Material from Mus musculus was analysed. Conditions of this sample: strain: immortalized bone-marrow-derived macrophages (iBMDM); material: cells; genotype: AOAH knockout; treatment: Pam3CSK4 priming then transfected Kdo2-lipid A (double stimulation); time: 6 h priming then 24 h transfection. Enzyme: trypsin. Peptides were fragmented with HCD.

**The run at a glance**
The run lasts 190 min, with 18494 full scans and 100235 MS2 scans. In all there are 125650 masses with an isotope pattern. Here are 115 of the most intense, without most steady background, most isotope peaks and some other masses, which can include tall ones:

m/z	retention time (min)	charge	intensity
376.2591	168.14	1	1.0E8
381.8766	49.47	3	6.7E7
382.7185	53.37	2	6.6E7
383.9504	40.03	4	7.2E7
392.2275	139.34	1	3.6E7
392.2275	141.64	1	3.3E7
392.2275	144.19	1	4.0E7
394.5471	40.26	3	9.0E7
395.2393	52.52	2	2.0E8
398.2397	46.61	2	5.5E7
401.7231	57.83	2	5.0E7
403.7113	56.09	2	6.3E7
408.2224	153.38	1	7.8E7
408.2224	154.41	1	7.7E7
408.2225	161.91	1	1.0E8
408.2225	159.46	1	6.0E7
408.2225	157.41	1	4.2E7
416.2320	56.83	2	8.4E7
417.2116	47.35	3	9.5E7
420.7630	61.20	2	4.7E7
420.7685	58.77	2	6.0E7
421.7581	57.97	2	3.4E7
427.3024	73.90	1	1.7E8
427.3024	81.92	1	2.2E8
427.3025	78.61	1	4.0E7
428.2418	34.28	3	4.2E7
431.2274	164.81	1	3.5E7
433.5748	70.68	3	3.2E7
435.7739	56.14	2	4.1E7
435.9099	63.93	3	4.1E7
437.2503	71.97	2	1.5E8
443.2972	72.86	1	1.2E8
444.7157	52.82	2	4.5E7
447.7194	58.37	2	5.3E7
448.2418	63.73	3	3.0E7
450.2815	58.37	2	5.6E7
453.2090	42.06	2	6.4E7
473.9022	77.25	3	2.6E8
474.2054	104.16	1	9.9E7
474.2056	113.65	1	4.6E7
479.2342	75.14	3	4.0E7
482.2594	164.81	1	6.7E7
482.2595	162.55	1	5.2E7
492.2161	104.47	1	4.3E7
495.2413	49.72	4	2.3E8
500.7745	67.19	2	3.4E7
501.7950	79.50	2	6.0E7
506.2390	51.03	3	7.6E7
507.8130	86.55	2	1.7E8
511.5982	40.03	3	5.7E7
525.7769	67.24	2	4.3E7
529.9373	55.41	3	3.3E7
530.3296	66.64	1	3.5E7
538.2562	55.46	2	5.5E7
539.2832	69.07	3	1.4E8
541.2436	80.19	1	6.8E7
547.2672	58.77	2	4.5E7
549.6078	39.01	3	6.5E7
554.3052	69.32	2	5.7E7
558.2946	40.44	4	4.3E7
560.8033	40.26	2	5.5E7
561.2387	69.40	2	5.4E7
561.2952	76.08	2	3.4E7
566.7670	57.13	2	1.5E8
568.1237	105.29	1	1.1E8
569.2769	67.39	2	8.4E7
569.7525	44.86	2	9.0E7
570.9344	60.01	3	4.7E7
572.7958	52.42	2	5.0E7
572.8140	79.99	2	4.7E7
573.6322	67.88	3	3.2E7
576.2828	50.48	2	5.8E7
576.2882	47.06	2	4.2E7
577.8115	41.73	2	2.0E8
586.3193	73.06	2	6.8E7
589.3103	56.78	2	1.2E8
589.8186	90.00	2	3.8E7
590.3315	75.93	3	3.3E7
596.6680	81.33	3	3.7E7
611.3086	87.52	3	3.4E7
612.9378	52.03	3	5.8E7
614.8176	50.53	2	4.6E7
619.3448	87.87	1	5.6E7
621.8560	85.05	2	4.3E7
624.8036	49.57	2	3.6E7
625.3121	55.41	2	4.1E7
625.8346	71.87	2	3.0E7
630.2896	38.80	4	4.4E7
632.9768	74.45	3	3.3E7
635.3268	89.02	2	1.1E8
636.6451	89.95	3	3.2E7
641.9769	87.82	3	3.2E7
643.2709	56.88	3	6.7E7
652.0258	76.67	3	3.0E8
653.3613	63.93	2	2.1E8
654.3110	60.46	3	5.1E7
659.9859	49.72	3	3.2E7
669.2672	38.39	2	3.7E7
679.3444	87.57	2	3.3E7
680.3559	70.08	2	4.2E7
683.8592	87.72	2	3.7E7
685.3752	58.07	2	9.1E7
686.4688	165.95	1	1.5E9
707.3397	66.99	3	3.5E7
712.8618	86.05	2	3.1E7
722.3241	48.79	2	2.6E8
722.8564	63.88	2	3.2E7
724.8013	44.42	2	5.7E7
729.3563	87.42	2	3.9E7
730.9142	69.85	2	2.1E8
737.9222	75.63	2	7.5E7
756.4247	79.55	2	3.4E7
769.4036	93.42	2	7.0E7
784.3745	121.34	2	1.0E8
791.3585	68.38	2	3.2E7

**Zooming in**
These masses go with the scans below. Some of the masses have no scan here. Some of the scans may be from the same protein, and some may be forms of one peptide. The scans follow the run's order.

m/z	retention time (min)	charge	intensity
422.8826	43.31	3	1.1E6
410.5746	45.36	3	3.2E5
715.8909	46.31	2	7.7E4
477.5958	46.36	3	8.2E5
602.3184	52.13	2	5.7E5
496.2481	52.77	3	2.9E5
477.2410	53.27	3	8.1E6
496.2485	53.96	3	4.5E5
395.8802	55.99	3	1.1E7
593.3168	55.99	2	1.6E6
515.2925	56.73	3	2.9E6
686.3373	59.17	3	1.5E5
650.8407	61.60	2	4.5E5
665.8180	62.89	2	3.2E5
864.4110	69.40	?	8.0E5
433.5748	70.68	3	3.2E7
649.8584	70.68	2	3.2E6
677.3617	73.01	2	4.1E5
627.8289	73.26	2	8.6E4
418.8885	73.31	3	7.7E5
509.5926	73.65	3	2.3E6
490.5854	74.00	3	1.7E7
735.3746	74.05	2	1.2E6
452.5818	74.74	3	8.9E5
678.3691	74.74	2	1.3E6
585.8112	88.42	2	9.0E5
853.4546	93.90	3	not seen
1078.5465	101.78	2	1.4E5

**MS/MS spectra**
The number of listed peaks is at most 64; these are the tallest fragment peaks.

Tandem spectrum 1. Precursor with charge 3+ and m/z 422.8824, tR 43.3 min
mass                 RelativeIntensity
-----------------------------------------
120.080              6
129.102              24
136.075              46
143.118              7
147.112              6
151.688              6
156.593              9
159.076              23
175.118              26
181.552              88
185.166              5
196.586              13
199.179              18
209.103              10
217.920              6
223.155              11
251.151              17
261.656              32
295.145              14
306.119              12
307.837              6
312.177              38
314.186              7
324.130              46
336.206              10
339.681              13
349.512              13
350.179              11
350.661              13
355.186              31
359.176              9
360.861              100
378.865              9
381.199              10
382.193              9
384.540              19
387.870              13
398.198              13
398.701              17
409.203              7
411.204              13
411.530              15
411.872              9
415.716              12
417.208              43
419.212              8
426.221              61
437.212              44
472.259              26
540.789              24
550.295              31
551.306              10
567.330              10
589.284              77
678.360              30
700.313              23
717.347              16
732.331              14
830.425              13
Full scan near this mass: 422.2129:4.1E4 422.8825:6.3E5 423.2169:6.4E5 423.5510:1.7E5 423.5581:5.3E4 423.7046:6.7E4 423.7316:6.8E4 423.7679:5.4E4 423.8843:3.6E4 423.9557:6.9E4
Call: DAHLLQYNHR, probability 99%
Protein: Galectin-3 (Lgals3, P16110)
Fragment matches:
y1 175.118
y2 312.177
y2++ 156.593
y3 426.221
y4 589.284
y4++ 295.145
y5 717.347
y5++ 359.176
y6 830.425
y6++ 415.716
y7++ 472.259
y8++ 540.789
y8+++ 360.861
y9+++ 384.540
b3 324.130
b4 437.212
b5 550.295
b6 678.360
b6++ 339.681
y5-NH3 700.313
y5-NH3++ 350.661
b3-H2O 306.119
a2 159.076
parent-NH3+++ 417.208
internal-AH 209.103
internal-HL-CO 223.155
internal-HL 251.151
imm Y 136.075

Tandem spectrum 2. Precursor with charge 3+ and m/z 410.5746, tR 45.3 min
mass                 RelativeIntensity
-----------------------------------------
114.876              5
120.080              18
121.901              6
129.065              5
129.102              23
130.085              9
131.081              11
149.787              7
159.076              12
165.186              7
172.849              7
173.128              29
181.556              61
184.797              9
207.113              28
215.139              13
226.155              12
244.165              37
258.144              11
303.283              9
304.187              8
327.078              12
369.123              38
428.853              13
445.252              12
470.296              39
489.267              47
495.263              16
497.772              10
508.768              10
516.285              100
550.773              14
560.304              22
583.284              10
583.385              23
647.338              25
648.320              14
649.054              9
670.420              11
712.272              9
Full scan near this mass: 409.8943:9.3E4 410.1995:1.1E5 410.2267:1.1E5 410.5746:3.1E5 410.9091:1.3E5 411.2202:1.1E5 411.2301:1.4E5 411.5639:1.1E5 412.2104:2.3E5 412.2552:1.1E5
Call: KEIVLSAGSTPK, probability 99%
Protein: Cytoplasmic dynein 1 heavy chain 1 (Dync1h1, Q9JHU4)
Fragment matches:
y2 244.165
y5 489.267
y6 560.304
y7 647.338
b2 258.144
b4 470.296
b5 583.385
b6 670.420
y1-H2O 129.102
y1-NH3 130.085
y2-H2O 226.155

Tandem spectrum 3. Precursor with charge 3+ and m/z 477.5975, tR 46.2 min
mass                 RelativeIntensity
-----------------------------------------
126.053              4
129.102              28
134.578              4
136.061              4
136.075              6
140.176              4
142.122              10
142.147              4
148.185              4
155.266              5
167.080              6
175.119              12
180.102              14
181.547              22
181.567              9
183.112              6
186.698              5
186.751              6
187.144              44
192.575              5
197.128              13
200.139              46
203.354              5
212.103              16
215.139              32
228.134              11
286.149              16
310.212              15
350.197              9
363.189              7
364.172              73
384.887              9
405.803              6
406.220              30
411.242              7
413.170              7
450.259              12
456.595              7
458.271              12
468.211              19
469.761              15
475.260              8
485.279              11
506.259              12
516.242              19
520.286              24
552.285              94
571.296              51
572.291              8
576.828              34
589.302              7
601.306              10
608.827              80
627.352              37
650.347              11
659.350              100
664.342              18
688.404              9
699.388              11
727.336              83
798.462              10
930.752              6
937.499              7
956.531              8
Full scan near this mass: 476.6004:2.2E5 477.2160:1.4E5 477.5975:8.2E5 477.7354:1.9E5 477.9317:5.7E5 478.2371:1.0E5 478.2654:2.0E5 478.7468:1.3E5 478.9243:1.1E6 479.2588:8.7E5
Call: ITIM[Oxidation]GTVKPNANR, probability 99%
Protein: Galectin-3 (Lgals3, P16110)
Fragment matches:
y1 175.119
y5 571.296
y5++ 286.149
y6 699.388
y6++ 350.197
y7 798.462
y8++ 450.259
y9 956.531
y10++ 552.285
y11++ 608.827
y11+++ 406.220
y12++ 659.350
b2 215.139
b4 475.260
y9-H2O++ 469.761
y10-CH4SO++ 520.286
y11-CH4SO++ 576.828
y12-CH4SO++ 627.352
y12-H2O++ 650.347
b2-H2O 197.128
b3-H2O 310.212
a2 187.144
internal-PN 212.103

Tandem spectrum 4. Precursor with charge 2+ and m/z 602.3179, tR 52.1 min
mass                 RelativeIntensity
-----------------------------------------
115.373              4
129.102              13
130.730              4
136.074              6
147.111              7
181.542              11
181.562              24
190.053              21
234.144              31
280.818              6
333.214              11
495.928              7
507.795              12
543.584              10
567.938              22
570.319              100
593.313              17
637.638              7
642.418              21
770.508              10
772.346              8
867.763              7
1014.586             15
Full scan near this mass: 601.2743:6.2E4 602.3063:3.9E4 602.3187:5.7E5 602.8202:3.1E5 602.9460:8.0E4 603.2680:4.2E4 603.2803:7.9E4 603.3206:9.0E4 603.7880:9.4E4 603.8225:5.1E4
Call: [Acetyl]-M[Oxidation]EDKPLVVSK, probability 99%
Protein: Proteasome assembly chaperone 3 (Psmg3, Q9CZH3)
Fragment matches:
y1 147.111
y2 234.144
y3 333.214
y6 642.418
y7 770.508
y9 1014.586
y9++ 507.795
b1 190.053
b6 772.346
y1-H2O 129.102
parent-CH4SO++ 570.319
parent-H2O++ 593.313

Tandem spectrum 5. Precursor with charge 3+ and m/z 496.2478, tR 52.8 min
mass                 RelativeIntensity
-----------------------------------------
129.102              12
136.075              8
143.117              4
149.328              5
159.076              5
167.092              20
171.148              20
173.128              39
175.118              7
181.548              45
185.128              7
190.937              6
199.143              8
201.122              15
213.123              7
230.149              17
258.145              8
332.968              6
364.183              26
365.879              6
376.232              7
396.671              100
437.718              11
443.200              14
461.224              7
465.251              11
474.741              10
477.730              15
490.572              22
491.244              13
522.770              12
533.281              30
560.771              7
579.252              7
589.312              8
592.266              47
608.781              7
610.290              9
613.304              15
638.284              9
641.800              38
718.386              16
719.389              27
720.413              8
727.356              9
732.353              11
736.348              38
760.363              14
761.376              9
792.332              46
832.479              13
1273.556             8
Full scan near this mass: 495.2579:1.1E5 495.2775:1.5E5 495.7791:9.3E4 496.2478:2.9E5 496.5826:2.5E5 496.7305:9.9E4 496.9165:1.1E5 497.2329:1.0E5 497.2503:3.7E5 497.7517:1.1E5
Call: RGNDVAFH[Carbamidomethyl]FNPR, probability 40%
Protein: Galectin-3 (Lgals3, P16110), if the peptide is right
Fragment matches:
y1 175.118
y4 533.281
y5 727.356
y5++ 364.183
y6++ 437.718
y8++ 522.770
b4 443.200
b6 613.304
b7 760.363
b8++ 477.730
parent-NH3+++ 490.572

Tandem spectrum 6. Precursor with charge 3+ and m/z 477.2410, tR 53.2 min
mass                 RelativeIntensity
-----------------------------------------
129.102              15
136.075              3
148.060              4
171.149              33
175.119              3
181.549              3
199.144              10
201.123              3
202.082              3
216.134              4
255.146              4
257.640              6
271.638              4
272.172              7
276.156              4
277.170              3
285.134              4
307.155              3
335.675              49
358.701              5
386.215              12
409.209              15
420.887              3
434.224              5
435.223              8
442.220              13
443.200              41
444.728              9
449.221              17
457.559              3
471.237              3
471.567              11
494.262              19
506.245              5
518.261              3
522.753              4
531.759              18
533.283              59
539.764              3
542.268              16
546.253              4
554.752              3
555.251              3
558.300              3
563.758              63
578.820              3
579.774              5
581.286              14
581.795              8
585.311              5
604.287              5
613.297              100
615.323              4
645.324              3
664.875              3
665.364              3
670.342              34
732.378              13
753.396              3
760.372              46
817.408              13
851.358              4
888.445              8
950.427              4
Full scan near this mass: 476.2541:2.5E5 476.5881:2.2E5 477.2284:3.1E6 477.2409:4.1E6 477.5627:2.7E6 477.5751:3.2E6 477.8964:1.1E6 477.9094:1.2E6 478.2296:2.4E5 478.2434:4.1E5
Call: RGNDVAFHFNPR, probability 99%
Protein: Galectin-3 (Lgals3, P16110)
Fragment matches:
y1 175.119
y2 272.172
y3 386.215
y4 533.283
y5 670.342
y5++ 335.675
y6 817.408
y6++ 409.209
y7 888.445
y7++ 444.728
y8++ 494.262
b4 443.200
b5 542.268
b5++ 271.638
b6++ 307.155
b7 760.372
b8++ 449.221
b9++ 522.753
b10++ 579.774
y2-NH3 255.146
a7 732.378
parent-H2O+++ 471.237
parent-NH3+++ 471.567
internal-FH 285.134

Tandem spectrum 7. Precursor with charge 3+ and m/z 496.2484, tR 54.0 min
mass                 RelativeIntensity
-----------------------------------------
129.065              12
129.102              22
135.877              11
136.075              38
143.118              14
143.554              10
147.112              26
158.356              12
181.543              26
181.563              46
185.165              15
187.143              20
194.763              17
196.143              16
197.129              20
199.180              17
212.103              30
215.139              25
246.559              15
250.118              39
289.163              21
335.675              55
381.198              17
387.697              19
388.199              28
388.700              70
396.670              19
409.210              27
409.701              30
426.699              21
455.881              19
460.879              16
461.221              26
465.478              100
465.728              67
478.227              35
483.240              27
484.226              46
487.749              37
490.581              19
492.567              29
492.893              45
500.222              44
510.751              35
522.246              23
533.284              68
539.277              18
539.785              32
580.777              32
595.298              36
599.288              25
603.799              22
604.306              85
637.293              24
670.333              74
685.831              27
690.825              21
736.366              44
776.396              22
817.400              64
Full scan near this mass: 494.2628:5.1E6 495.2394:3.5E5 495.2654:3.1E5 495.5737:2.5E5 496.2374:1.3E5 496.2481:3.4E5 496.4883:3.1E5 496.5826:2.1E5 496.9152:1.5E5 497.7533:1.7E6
Call: [Carbamidomethyl]-RGNDVAFHFNPR, probability 20% or RGND[Carbamidomethyl]VAFHFNPR, probability 15%
Protein: Galectin-3 (Lgals3, P16110), if the peptide is right
Fragment matches under the best match:
y4 533.284
y5++ 335.675
y6++ 409.210
b4 500.222
b5 599.288
b6 670.333
b7 817.400

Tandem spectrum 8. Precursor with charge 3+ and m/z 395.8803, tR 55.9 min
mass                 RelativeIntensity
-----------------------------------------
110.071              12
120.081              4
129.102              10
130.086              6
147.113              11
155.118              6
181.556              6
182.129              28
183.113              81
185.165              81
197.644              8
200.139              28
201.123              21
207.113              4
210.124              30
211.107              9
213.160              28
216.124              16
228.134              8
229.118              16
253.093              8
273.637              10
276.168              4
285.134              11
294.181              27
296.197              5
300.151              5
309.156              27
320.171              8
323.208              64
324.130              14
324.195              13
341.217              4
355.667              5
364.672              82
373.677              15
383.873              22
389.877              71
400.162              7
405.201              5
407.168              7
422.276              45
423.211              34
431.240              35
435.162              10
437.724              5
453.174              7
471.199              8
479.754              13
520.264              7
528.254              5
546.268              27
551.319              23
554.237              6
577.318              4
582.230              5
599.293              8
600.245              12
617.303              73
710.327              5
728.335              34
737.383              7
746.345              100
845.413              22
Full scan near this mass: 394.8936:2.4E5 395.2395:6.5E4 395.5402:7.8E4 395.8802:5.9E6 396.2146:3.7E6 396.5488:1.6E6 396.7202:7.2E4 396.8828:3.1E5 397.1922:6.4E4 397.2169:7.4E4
Call: QVLVEADHFK, probability 99%
Protein: Galectin-3 (Lgals3, P16110)
Fragment matches:
y1 147.113
y2 294.181
y3 431.240
y3++ 216.124
y4 546.268
y4++ 273.637
y5 617.303
y5++ 309.156
y6 746.345
y6++ 373.677
y7 845.413
y7++ 423.211
y8++ 479.754
y8+++ 320.171
b2 228.134
b3 341.217
b9++ 520.264
y1-H2O 129.102
y1-NH3 130.086
y2-H2O 276.168
y4-H2O 528.254
y5-H2O 599.293
y5-H2O++ 300.151
y6-H2O 728.335
y6-H2O++ 364.672
b2-H2O 210.124
b2-NH3 211.107
b3-H2O 323.208
b3-NH3 324.195
b4-H2O 422.276
b5-H2O 551.319
b7-H2O 737.383
b8-H2O++ 437.724
a2 200.139
parent-H2O+++ 389.877
internal-VL-CO 185.165
internal-VE-CO 201.123
internal-VL 213.160
internal-VE 229.118
internal-DH 253.093
internal-HF 285.134
internal-ADH 324.130
internal-DHF 400.162
internal-EADH 453.174
internal-ADHF 471.199
imm H 110.071
imm F 120.081

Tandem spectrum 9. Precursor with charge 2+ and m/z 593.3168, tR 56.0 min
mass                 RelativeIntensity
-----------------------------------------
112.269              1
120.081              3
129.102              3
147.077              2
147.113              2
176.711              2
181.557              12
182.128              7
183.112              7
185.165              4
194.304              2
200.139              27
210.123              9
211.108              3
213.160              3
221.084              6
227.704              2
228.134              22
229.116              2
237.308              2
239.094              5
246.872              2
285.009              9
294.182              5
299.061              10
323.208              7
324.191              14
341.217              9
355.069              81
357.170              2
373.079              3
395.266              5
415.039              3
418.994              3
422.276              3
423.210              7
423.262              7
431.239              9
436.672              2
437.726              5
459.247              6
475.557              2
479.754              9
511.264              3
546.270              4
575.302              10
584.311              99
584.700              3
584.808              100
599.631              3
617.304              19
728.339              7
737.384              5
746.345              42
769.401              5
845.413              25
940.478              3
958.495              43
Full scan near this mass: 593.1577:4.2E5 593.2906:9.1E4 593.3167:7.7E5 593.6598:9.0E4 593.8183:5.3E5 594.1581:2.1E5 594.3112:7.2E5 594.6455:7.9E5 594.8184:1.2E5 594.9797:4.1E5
The same neutral mass as scan 8, in a different charge state and at about the same time. The peaks in common include scan 8's y2, y3, y4, y5, y6, y7, y7++ and y8++.
Call: QVLVEADHFK, probability 99%
Protein: Galectin-3 (Lgals3, P16110)
Fragment matches:
y1 147.113
y2 294.182
y3 431.239
y4 546.270
y5 617.304
y6 746.345
y7 845.413
y7++ 423.210
y8 958.495
y8++ 479.754
b2 228.134
b3 341.217
y1-H2O 129.102
y6-H2O 728.339
y8-H2O 940.478
b2-H2O 210.123
b2-NH3 211.108
b3-H2O 323.208
b3-NH3 324.191
b4-H2O 422.276
b4-NH3 423.262
b7-H2O 737.384
b8-H2O++ 437.726
a2 200.139
parent-H2O++ 584.311
parent-NH3++ 584.808
internal-VL-CO 185.165
internal-VL 213.160
internal-VE 229.116
imm F 120.081

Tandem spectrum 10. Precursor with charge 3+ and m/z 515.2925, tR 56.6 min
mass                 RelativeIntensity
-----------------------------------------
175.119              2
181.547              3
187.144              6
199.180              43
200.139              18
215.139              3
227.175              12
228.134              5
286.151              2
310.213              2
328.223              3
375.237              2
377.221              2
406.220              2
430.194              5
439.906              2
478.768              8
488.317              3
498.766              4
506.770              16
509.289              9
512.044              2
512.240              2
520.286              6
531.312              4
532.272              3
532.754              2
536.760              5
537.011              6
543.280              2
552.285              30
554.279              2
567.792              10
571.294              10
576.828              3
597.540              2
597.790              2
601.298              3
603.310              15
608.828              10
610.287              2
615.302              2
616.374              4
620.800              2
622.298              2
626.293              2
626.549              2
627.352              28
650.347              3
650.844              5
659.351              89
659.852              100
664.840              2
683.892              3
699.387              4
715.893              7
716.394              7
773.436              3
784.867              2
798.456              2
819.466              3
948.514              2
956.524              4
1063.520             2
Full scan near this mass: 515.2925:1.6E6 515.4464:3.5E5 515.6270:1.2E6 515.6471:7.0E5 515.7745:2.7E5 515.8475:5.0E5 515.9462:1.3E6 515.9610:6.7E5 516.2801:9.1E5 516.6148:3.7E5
Compared with scan 3, this peptide measures about 113.08 Da heavier. The peaks in common include that scan's y5++, y6, y7, y9, y10++, y11++, y11+++ and y12++. Moved by the same mass: scan 3's b2 to 328.223 (b3 here).
Call: LITIM[Oxidation]GTVKPNANR, probability 99%
Protein: Galectin-3 (Lgals3, P16110)
Fragment matches:
y1 175.119
y5 571.294
y5++ 286.151
y6 699.387
y7 798.456
y9 956.524
y9++ 478.768
y10++ 552.285
y11++ 608.828
y11+++ 406.220
y12++ 659.351
y12+++ 439.906
y13++ 715.893
b2 227.175
b3 328.223
y10-CH4SO++ 520.286
y10-H2O++ 543.280
y11-CH4SO++ 576.828
y12-H2O++ 650.347
y12-NH3++ 650.844
y13-CH4SO++ 683.892
b3-H2O 310.213
b6-H2O 627.352
a2 199.180
parent-H2O+++ 509.289
internal-IT-CO 187.144
internal-IT 215.139
y12++ 13C 659.852
y13++ 13C 716.394

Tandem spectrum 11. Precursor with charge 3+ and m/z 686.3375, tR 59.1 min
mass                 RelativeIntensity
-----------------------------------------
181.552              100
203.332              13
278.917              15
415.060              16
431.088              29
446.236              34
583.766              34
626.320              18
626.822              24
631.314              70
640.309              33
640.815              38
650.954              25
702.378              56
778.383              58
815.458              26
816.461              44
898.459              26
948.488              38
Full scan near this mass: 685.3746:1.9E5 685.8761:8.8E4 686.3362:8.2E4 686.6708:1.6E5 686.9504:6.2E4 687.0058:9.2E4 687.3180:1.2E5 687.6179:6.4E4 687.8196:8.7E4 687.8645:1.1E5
Call: NM[Oxidation]GPRPGAPSQGLFGQPSSR, probability 90%
Protein: Nuclear receptor coactivator 5 (Ncoa5, Q91W39)
Fragment matches:
y4 446.236
y6 631.314
y7 778.383
y9 948.488
y18++ 898.459
b12++ 583.766
b13++ 640.309
b13++ 13C 640.815

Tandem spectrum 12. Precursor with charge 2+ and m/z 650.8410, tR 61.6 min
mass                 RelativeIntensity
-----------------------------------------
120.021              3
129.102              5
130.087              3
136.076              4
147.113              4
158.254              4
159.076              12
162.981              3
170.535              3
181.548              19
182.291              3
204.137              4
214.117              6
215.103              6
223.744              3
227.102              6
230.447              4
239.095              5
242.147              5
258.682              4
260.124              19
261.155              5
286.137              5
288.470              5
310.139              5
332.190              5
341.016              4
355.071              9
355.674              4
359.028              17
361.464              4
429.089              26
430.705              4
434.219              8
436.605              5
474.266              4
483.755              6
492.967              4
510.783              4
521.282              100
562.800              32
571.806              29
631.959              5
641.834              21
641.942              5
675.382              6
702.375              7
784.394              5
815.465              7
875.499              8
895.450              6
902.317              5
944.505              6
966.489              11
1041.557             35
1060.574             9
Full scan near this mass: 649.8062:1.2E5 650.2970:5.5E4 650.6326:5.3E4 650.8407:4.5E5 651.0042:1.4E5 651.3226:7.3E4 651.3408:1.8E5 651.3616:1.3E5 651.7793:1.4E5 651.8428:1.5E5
Call: SATPEIQEIANK, probability 99%
Protein: 2010005H15Rik protein (Csta2, Q9D8D6)
Fragment matches:
y1 147.113
y2 261.155
y3 332.190
y6 702.375
y7 815.465
y8 944.505
y9 1041.557
y9++ 521.282
y10++ 571.806
b2 159.076
b3 260.124
y1-H2O 129.102
y1-NH3 130.087
y10-H2O++ 562.800
parent-H2O++ 641.834
internal-PE 227.102

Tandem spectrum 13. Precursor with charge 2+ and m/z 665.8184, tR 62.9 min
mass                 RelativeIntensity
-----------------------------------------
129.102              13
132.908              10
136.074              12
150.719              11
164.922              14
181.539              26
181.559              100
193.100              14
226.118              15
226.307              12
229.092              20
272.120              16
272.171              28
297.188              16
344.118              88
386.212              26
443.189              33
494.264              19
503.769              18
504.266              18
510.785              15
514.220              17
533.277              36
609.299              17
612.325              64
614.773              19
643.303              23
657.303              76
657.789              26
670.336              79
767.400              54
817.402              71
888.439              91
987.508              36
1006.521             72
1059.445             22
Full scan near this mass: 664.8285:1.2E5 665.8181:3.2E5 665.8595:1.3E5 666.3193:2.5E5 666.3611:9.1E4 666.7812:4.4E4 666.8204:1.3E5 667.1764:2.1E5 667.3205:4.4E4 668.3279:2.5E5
Relative to scan 6, the neutral mass is about 99.08 Da lighter. Shared peaks include that scan's y2, y3, y4, y5, y6, y7 and y8++. Shifted by that mass: that scan's b4 to 344.118 (b3 here), b5 to 443.189 (b4 here).
Call: [Carbamidomethyl]-GNDVAFHFNPR, probability 70%
Protein: Galectin-3 (Lgals3, P16110), if the peptide is right
Fragment matches:
y2 272.171
y3 386.212
y4 533.277
y5 670.336
y6 817.402
y7 888.439
y8 987.508
y8++ 494.264
b2 229.092
b3 344.118
b4 443.189
b5 514.220
b9 1059.445
parent-NH3++ 657.303

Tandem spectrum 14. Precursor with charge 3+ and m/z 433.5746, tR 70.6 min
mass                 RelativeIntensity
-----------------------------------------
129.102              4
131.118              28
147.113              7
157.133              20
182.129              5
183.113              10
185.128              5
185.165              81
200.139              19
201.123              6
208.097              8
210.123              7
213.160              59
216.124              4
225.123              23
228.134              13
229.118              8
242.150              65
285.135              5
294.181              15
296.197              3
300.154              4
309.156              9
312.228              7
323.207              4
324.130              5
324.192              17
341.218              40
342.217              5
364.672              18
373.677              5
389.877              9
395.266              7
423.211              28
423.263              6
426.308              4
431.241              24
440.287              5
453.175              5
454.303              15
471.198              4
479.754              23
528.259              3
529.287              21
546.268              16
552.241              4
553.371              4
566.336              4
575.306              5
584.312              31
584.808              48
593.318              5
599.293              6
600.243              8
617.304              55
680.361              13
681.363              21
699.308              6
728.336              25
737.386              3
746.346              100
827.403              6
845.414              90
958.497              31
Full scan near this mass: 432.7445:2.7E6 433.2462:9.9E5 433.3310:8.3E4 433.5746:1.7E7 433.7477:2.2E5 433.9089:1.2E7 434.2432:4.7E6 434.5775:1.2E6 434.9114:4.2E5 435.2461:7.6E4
Against scan 8, the neutral mass is about 113.08 Da heavier. The peaks in common include that scan's y4, y5, y5++, y6, y6++, y7, y7++ and y8++. Shifted by that mass: scan 8's b2 to 341.218 (b3 here), b3 to 454.303 (b4 here).
Call: IQVLVEADHFK, probability 99%
Protein: Galectin-3 (Lgals3, P16110)
Fragment matches:
y1 147.113
y2 294.181
y3 431.241
y3++ 216.124
y4 546.268
y5 617.304
y5++ 309.156
y6 746.346
y6++ 373.677
y7 845.414
y7++ 423.211
y8 958.497
y8++ 479.754
y9++ 529.287
y10++ 593.318
b2 242.150
b3 341.218
b4 454.303
b5 553.371
y1-H2O 129.102
y4-H2O 528.259
y5-H2O 599.293
y5-H2O++ 300.154
y6-H2O 728.336
y6-H2O++ 364.672
y7-H2O 827.403
y10-H2O++ 584.312
y10-NH3++ 584.808
b2-NH3 225.123
b3-H2O 323.207
b3-NH3 324.192
a4 426.308
internal-VL-CO 185.165
internal-QV-CO 200.139
internal-VE-CO 201.123
internal-VL 213.160
internal-QV 228.134
internal-VE 229.118
internal-HF 285.135
internal-VLV 312.228
internal-ADH 324.130
internal-QVLV 440.287
internal-EADH 453.175
internal-ADHF 471.198

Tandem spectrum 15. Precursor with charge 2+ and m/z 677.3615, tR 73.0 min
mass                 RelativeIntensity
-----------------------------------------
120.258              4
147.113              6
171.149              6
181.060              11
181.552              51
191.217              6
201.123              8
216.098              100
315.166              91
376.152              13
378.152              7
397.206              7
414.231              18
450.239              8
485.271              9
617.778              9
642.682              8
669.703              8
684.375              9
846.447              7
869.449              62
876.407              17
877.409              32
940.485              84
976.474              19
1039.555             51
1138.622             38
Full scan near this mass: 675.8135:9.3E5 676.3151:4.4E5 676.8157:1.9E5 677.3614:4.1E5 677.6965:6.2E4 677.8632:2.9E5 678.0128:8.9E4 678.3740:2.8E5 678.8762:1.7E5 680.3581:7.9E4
Call: SQVVAGQNYFIK, probability 99%
Protein: 2010005H15Rik protein (Csta2, Q9D8D6)
Fragment matches:
y1 147.113
y5 684.375
y7 869.449
y8 940.485
y9 1039.555
y10 1138.622
b2 216.098
b3 315.166
b4 414.231
b5 485.271
b4-NH3 397.206

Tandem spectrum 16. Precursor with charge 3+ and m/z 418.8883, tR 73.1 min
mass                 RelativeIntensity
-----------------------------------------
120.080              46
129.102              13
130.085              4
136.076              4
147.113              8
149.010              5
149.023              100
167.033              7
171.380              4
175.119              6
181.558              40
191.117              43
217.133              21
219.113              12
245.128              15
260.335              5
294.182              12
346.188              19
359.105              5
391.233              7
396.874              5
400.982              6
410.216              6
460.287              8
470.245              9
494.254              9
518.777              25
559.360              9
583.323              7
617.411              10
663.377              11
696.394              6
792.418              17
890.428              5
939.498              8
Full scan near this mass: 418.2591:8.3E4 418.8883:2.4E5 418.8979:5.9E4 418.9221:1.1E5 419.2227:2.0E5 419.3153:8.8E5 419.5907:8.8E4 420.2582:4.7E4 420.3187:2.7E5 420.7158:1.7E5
Call: AFPFESGKPFK, probability 99%
Protein: Galectin-3 (Lgals3, P16110)
Fragment matches:
y1 147.113
y2 294.182
y3 391.233
y6 663.377
y7 792.418
y8 939.498
y8++ 470.245
y9++ 518.777
y9+++ 346.188
b2 219.113
y1-H2O 129.102
y1-NH3 130.085
a2 191.117
imm F 120.080

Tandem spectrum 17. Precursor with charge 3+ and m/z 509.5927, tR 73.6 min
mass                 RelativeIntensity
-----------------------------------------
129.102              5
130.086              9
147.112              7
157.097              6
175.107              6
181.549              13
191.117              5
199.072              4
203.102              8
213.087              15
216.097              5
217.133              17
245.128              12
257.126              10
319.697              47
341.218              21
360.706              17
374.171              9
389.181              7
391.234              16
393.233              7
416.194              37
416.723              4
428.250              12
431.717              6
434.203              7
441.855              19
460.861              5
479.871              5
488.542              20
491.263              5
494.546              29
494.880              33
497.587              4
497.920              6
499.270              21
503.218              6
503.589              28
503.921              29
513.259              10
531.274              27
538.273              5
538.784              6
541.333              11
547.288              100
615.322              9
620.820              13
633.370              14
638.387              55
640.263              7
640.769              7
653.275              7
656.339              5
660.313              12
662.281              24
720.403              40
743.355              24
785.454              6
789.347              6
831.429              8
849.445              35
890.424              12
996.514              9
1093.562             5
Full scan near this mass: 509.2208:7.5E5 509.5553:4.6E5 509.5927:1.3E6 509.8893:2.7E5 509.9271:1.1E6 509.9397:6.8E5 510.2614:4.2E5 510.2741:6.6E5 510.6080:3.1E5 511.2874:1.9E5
Call: QSAFPFESGK[Carbamidomethyl]PFK, probability 75%
Protein: Galectin-3 (Lgals3, P16110), if the peptide is right
Fragment matches:
y1 147.112
y3 391.234
y5 633.370
y6 720.403
y6++ 360.706
y7 849.445
y8 996.514
y9 1093.562
y9++ 547.288
y10++ 620.820
y11++ 656.339
b2 216.097
b4 434.203
y1-H2O 129.102
y1-NH3 130.086
y7-H2O 831.429
b2-NH3 199.072
b4-H2O 416.194
b6-H2O 660.313
parent-H2O+++ 503.589
parent-NH3+++ 503.921
internal-FP-CO 217.133
internal-FP 245.128
internal-PFE 374.171

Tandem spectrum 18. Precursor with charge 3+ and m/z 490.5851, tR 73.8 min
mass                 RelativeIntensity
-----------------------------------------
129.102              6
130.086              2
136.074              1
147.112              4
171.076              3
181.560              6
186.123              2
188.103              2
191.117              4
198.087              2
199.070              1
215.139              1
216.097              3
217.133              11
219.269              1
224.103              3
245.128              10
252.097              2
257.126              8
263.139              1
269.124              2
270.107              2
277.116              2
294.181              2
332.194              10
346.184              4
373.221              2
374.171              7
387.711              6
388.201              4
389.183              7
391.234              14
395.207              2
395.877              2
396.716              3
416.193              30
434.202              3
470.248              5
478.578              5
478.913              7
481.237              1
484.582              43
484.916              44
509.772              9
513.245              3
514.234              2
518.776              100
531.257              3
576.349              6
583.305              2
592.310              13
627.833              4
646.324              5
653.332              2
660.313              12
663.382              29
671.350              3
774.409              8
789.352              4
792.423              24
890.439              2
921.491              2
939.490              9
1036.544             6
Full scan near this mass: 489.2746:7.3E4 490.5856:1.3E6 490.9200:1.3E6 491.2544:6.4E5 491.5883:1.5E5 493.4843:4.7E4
Relative to scan 16, the neutral mass is about 215.09 Da heavier. Recurring here: that scan's y1, y2, y3, y6, y7, y8, y8++ and y9++. Moved by the same mass: that scan's b2 to 434.202 (b4 here).
Call: QSAFPFESGKPFK, probability 99%
Protein: Galectin-3 (Lgals3, P16110)
Fragment matches:
y1 147.112
y2 294.181
y3 391.234
y5 576.349
y6 663.382
y6++ 332.194
y7 792.423
y7++ 396.716
y8 939.490
y8++ 470.248
y9 1036.544
y9++ 518.776
y10++ 592.310
y10+++ 395.207
y11++ 627.833
y12++ 671.350
b2 216.097
b4 434.202
b5 531.257
y1-H2O 129.102
y1-NH3 130.086
y3-H2O 373.221
y7-H2O 774.409
y7-H2O++ 387.711
y7-NH3++ 388.201
y9-H2O++ 509.772
y10-H2O++ 583.305
b2-H2O 198.087
b2-NH3 199.070
b3-H2O 269.124
b3-NH3 270.107
b4-H2O 416.193
b5-H2O 513.245
b5-NH3 514.234
b6-H2O 660.313
b7-H2O 789.352
a2 188.103
parent-H2O+++ 484.582
internal-GK 186.123
internal-FP-CO 217.133
internal-FP 245.128
internal-FE 277.116
internal-PFE 374.171
parent-H2O+++ 13C 484.916

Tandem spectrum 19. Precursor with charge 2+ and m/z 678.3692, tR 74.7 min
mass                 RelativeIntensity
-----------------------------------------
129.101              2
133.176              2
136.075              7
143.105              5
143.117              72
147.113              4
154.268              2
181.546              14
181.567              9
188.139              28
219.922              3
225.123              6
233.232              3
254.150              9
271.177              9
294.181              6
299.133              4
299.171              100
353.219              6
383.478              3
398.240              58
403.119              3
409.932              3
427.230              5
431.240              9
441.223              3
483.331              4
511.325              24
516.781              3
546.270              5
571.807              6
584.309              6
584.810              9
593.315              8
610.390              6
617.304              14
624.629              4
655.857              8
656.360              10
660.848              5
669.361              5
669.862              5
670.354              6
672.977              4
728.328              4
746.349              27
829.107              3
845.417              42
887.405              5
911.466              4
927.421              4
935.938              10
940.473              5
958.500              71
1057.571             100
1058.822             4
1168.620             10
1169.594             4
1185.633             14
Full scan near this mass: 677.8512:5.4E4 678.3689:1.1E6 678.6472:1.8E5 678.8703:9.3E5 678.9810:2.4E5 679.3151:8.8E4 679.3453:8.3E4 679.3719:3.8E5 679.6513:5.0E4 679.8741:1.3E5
Compared with scan 14, this peptide measures about 57.02 Da heavier. The peaks in common include scan 14's y2, y3, y4, y5, y6, y7, y8 and y10++. Moved by the same mass: scan 14's b2 to 299.171, b3 to 398.240, b4 to 511.325, b5 to 610.390.
Call: [Carbamidomethyl]-IQVLVEADHFK, probability 90%
Protein: Galectin-3 (Lgals3, P16110)
Fragment matches:
y1 147.113
y2 294.181
y3 431.240
y4 546.270
y5 617.304
y6 746.349
y7 845.417
y8 958.500
y9 1057.571
y10 1185.633
y10++ 593.315
b2 299.171
b3 398.240
b4 511.325
b5 610.390
y1-H2O 129.101
y10-H2O++ 584.309
y10-NH3++ 584.810
a1 143.117
a2 271.177
a4 483.331
parent-H2O++ 669.361
parent-NH3++ 669.862

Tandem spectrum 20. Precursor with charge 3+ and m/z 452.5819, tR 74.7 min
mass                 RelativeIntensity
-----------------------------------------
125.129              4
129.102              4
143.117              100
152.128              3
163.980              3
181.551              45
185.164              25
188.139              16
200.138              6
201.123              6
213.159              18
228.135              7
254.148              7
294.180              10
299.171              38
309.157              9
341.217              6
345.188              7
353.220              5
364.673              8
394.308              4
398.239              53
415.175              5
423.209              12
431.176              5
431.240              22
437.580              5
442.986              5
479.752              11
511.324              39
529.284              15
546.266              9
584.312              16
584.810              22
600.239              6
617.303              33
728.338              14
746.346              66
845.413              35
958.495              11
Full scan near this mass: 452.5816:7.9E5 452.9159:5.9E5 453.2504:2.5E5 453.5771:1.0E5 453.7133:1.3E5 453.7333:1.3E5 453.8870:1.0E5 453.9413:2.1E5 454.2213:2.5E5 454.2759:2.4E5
Same neutral mass as scan 19, at another charge and at about the same time. Shared peaks include scan 19's b4, y2, y3, y4, y5, y6, y7 and y8.
Call: [Carbamidomethyl]-IQVLVEADHFK, probability 75%
Protein: Galectin-3 (Lgals3, P16110), if the peptide is right
Fragment matches:
y2 294.180
y3 431.240
y4 546.266
y5 617.303
y5++ 309.157
y6 746.346
y7 845.413
y7++ 423.209
y8 958.495
y8++ 479.752
y9++ 529.284
b2 299.171
b3 398.239
b4 511.324
y1-H2O 129.102
y6-H2O 728.338
y6-H2O++ 364.673
y10-H2O++ 584.312
a1 143.117
internal-VL-CO 185.164
internal-QV-CO 200.138
internal-VL 213.159
internal-QV 228.135
internal-QVL 341.217
y10-H2O++ 13C 584.810

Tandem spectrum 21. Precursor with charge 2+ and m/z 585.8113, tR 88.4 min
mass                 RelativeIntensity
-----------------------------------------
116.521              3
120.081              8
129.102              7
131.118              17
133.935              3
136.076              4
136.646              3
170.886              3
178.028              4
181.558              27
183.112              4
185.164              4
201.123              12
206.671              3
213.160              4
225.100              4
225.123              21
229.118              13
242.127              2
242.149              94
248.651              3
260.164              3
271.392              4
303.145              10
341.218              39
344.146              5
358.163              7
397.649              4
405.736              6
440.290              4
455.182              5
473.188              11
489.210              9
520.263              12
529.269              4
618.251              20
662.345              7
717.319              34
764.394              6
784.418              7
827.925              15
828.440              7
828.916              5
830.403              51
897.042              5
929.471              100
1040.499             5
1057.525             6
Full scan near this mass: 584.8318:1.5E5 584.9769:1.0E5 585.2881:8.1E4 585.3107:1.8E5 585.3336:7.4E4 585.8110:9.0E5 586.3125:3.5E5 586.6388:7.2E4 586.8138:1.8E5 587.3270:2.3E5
Compared with scan 14, this peptide measures about 128.09 Da lighter. Shared peaks include that scan's b2 and b3. Shifted by that mass: scan 14's y3 to 303.145 (y2 here), y5 to 489.210 (y4 here), y6 to 618.251 (y5 here), y7 to 717.319 (y6 here), y8 to 830.403 (y7 here).
Call: IQVLVEADHF, probability 99%
Protein: Galectin-3 (Lgals3, P16110)
Fragment matches:
y2 303.145
y4 489.210
y5 618.251
y6 717.319
y7 830.403
y8 929.471
y9 1057.525
y9++ 529.269
b2 242.149
b3 341.218
y9-NH3 1040.499
y9-H2O++ 520.263
b2-NH3 225.123
internal-VL-CO 185.164
internal-VE-CO 201.123
internal-VL 213.160
internal-VE 229.118
imm F 120.081

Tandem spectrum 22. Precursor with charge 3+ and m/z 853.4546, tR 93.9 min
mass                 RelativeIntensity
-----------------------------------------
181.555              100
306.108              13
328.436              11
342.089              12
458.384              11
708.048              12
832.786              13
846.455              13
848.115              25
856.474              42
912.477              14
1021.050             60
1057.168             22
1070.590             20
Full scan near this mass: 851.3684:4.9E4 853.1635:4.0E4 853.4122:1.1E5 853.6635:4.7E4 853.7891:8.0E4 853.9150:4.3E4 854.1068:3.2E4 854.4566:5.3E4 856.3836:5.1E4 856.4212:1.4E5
Call: M[Oxidation]GTLVSLEPSNVANDISKPVLTTR, probability 60%
Protein: Proteasome assembly chaperone 3 (Psmg3, Q9CZH3), if the peptide is right
Fragment matches:
y16++ 856.474
y19++ 1021.050
y20++ 1070.590
b3 306.108
y17-NH3++ 912.477

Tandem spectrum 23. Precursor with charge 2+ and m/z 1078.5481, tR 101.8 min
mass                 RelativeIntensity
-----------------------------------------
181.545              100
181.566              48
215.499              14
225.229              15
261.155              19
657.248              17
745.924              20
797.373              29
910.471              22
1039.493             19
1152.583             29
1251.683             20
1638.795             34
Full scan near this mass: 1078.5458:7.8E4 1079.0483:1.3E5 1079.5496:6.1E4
Call: VFTGISGENVLELSGYQTNK, probability 90%
Protein: 2010005H15Rik protein (Csta2, Q9D8D6)
Fragment matches:
y2 261.155
y7 797.373
y8 910.471
y9 1039.493
y10 1152.583
y15 1638.795

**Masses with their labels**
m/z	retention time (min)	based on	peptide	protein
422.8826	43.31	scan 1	DAHLLQYNHR	Lgals3
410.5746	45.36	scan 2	KEIVLSAGSTPK	Dync1h1
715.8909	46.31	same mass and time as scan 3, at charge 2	ITIM[Oxidation]GTVKPNANR	Lgals3
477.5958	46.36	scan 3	ITIM[Oxidation]GTVKPNANR	Lgals3
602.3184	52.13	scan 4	[Acetyl]-M[Oxidation]EDKPLVVSK	Psmg3
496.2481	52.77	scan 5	RGNDVAFH[Carbamidomethyl]FNPR (only a guess)	Lgals3, if the peptide is right
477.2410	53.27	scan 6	RGNDVAFHFNPR	Lgals3
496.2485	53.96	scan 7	[Carbamidomethyl]-RGNDVAFHFNPR (only a guess)	Lgals3, if the peptide is right
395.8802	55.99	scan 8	QVLVEADHFK	Lgals3
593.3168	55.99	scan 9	QVLVEADHFK	Lgals3
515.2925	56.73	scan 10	LITIM[Oxidation]GTVKPNANR	Lgals3
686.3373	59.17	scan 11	NM[Oxidation]GPRPGAPSQGLFGQPSSR	Ncoa5
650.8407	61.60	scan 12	SATPEIQEIANK	Csta2
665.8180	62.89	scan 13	[Carbamidomethyl]-GNDVAFHFNPR (uncertain)	Lgals3, if the peptide is right
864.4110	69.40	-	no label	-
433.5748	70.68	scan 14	IQVLVEADHFK	Lgals3
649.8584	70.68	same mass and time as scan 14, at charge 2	IQVLVEADHFK	Lgals3
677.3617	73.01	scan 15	SQVVAGQNYFIK	Csta2
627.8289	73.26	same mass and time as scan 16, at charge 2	AFPFESGKPFK	Lgals3
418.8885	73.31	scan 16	AFPFESGKPFK	Lgals3
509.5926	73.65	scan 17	QSAFPFESGK[Carbamidomethyl]PFK (uncertain)	Lgals3, if the peptide is right
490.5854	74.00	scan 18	QSAFPFESGKPFK	Lgals3
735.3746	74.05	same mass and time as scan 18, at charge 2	QSAFPFESGKPFK	Lgals3
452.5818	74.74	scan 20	[Carbamidomethyl]-IQVLVEADHFK (uncertain)	Lgals3, if the peptide is right
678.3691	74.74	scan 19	[Carbamidomethyl]-IQVLVEADHFK	Lgals3
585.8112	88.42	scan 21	IQVLVEADHF	Lgals3
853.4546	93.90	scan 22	M[Oxidation]GTLVSLEPSNVANDISKPVLTTR (uncertain)	Psmg3, if the peptide is right
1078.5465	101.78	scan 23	VFTGISGENVLELSGYQTNK	Csta2

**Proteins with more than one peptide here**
- Scans 1, 3, 6, 8, 9, 10, 14, 16, 18, 19 and 21: 9 peptides of Galectin-3 (Lgals3, P16110). These scans cover residues 145-158, 165-176, 201-224 and 229-238 of its 264 residues. Scans 5, 7, 13, 17 and 20 may belong here too.
- Scans 12, 15 and 23: 3 peptides of 2010005H15Rik protein (Csta2, Q9D8D6). These scans cover residues 11-22, 45-56 and 69-88 of its 97 residues.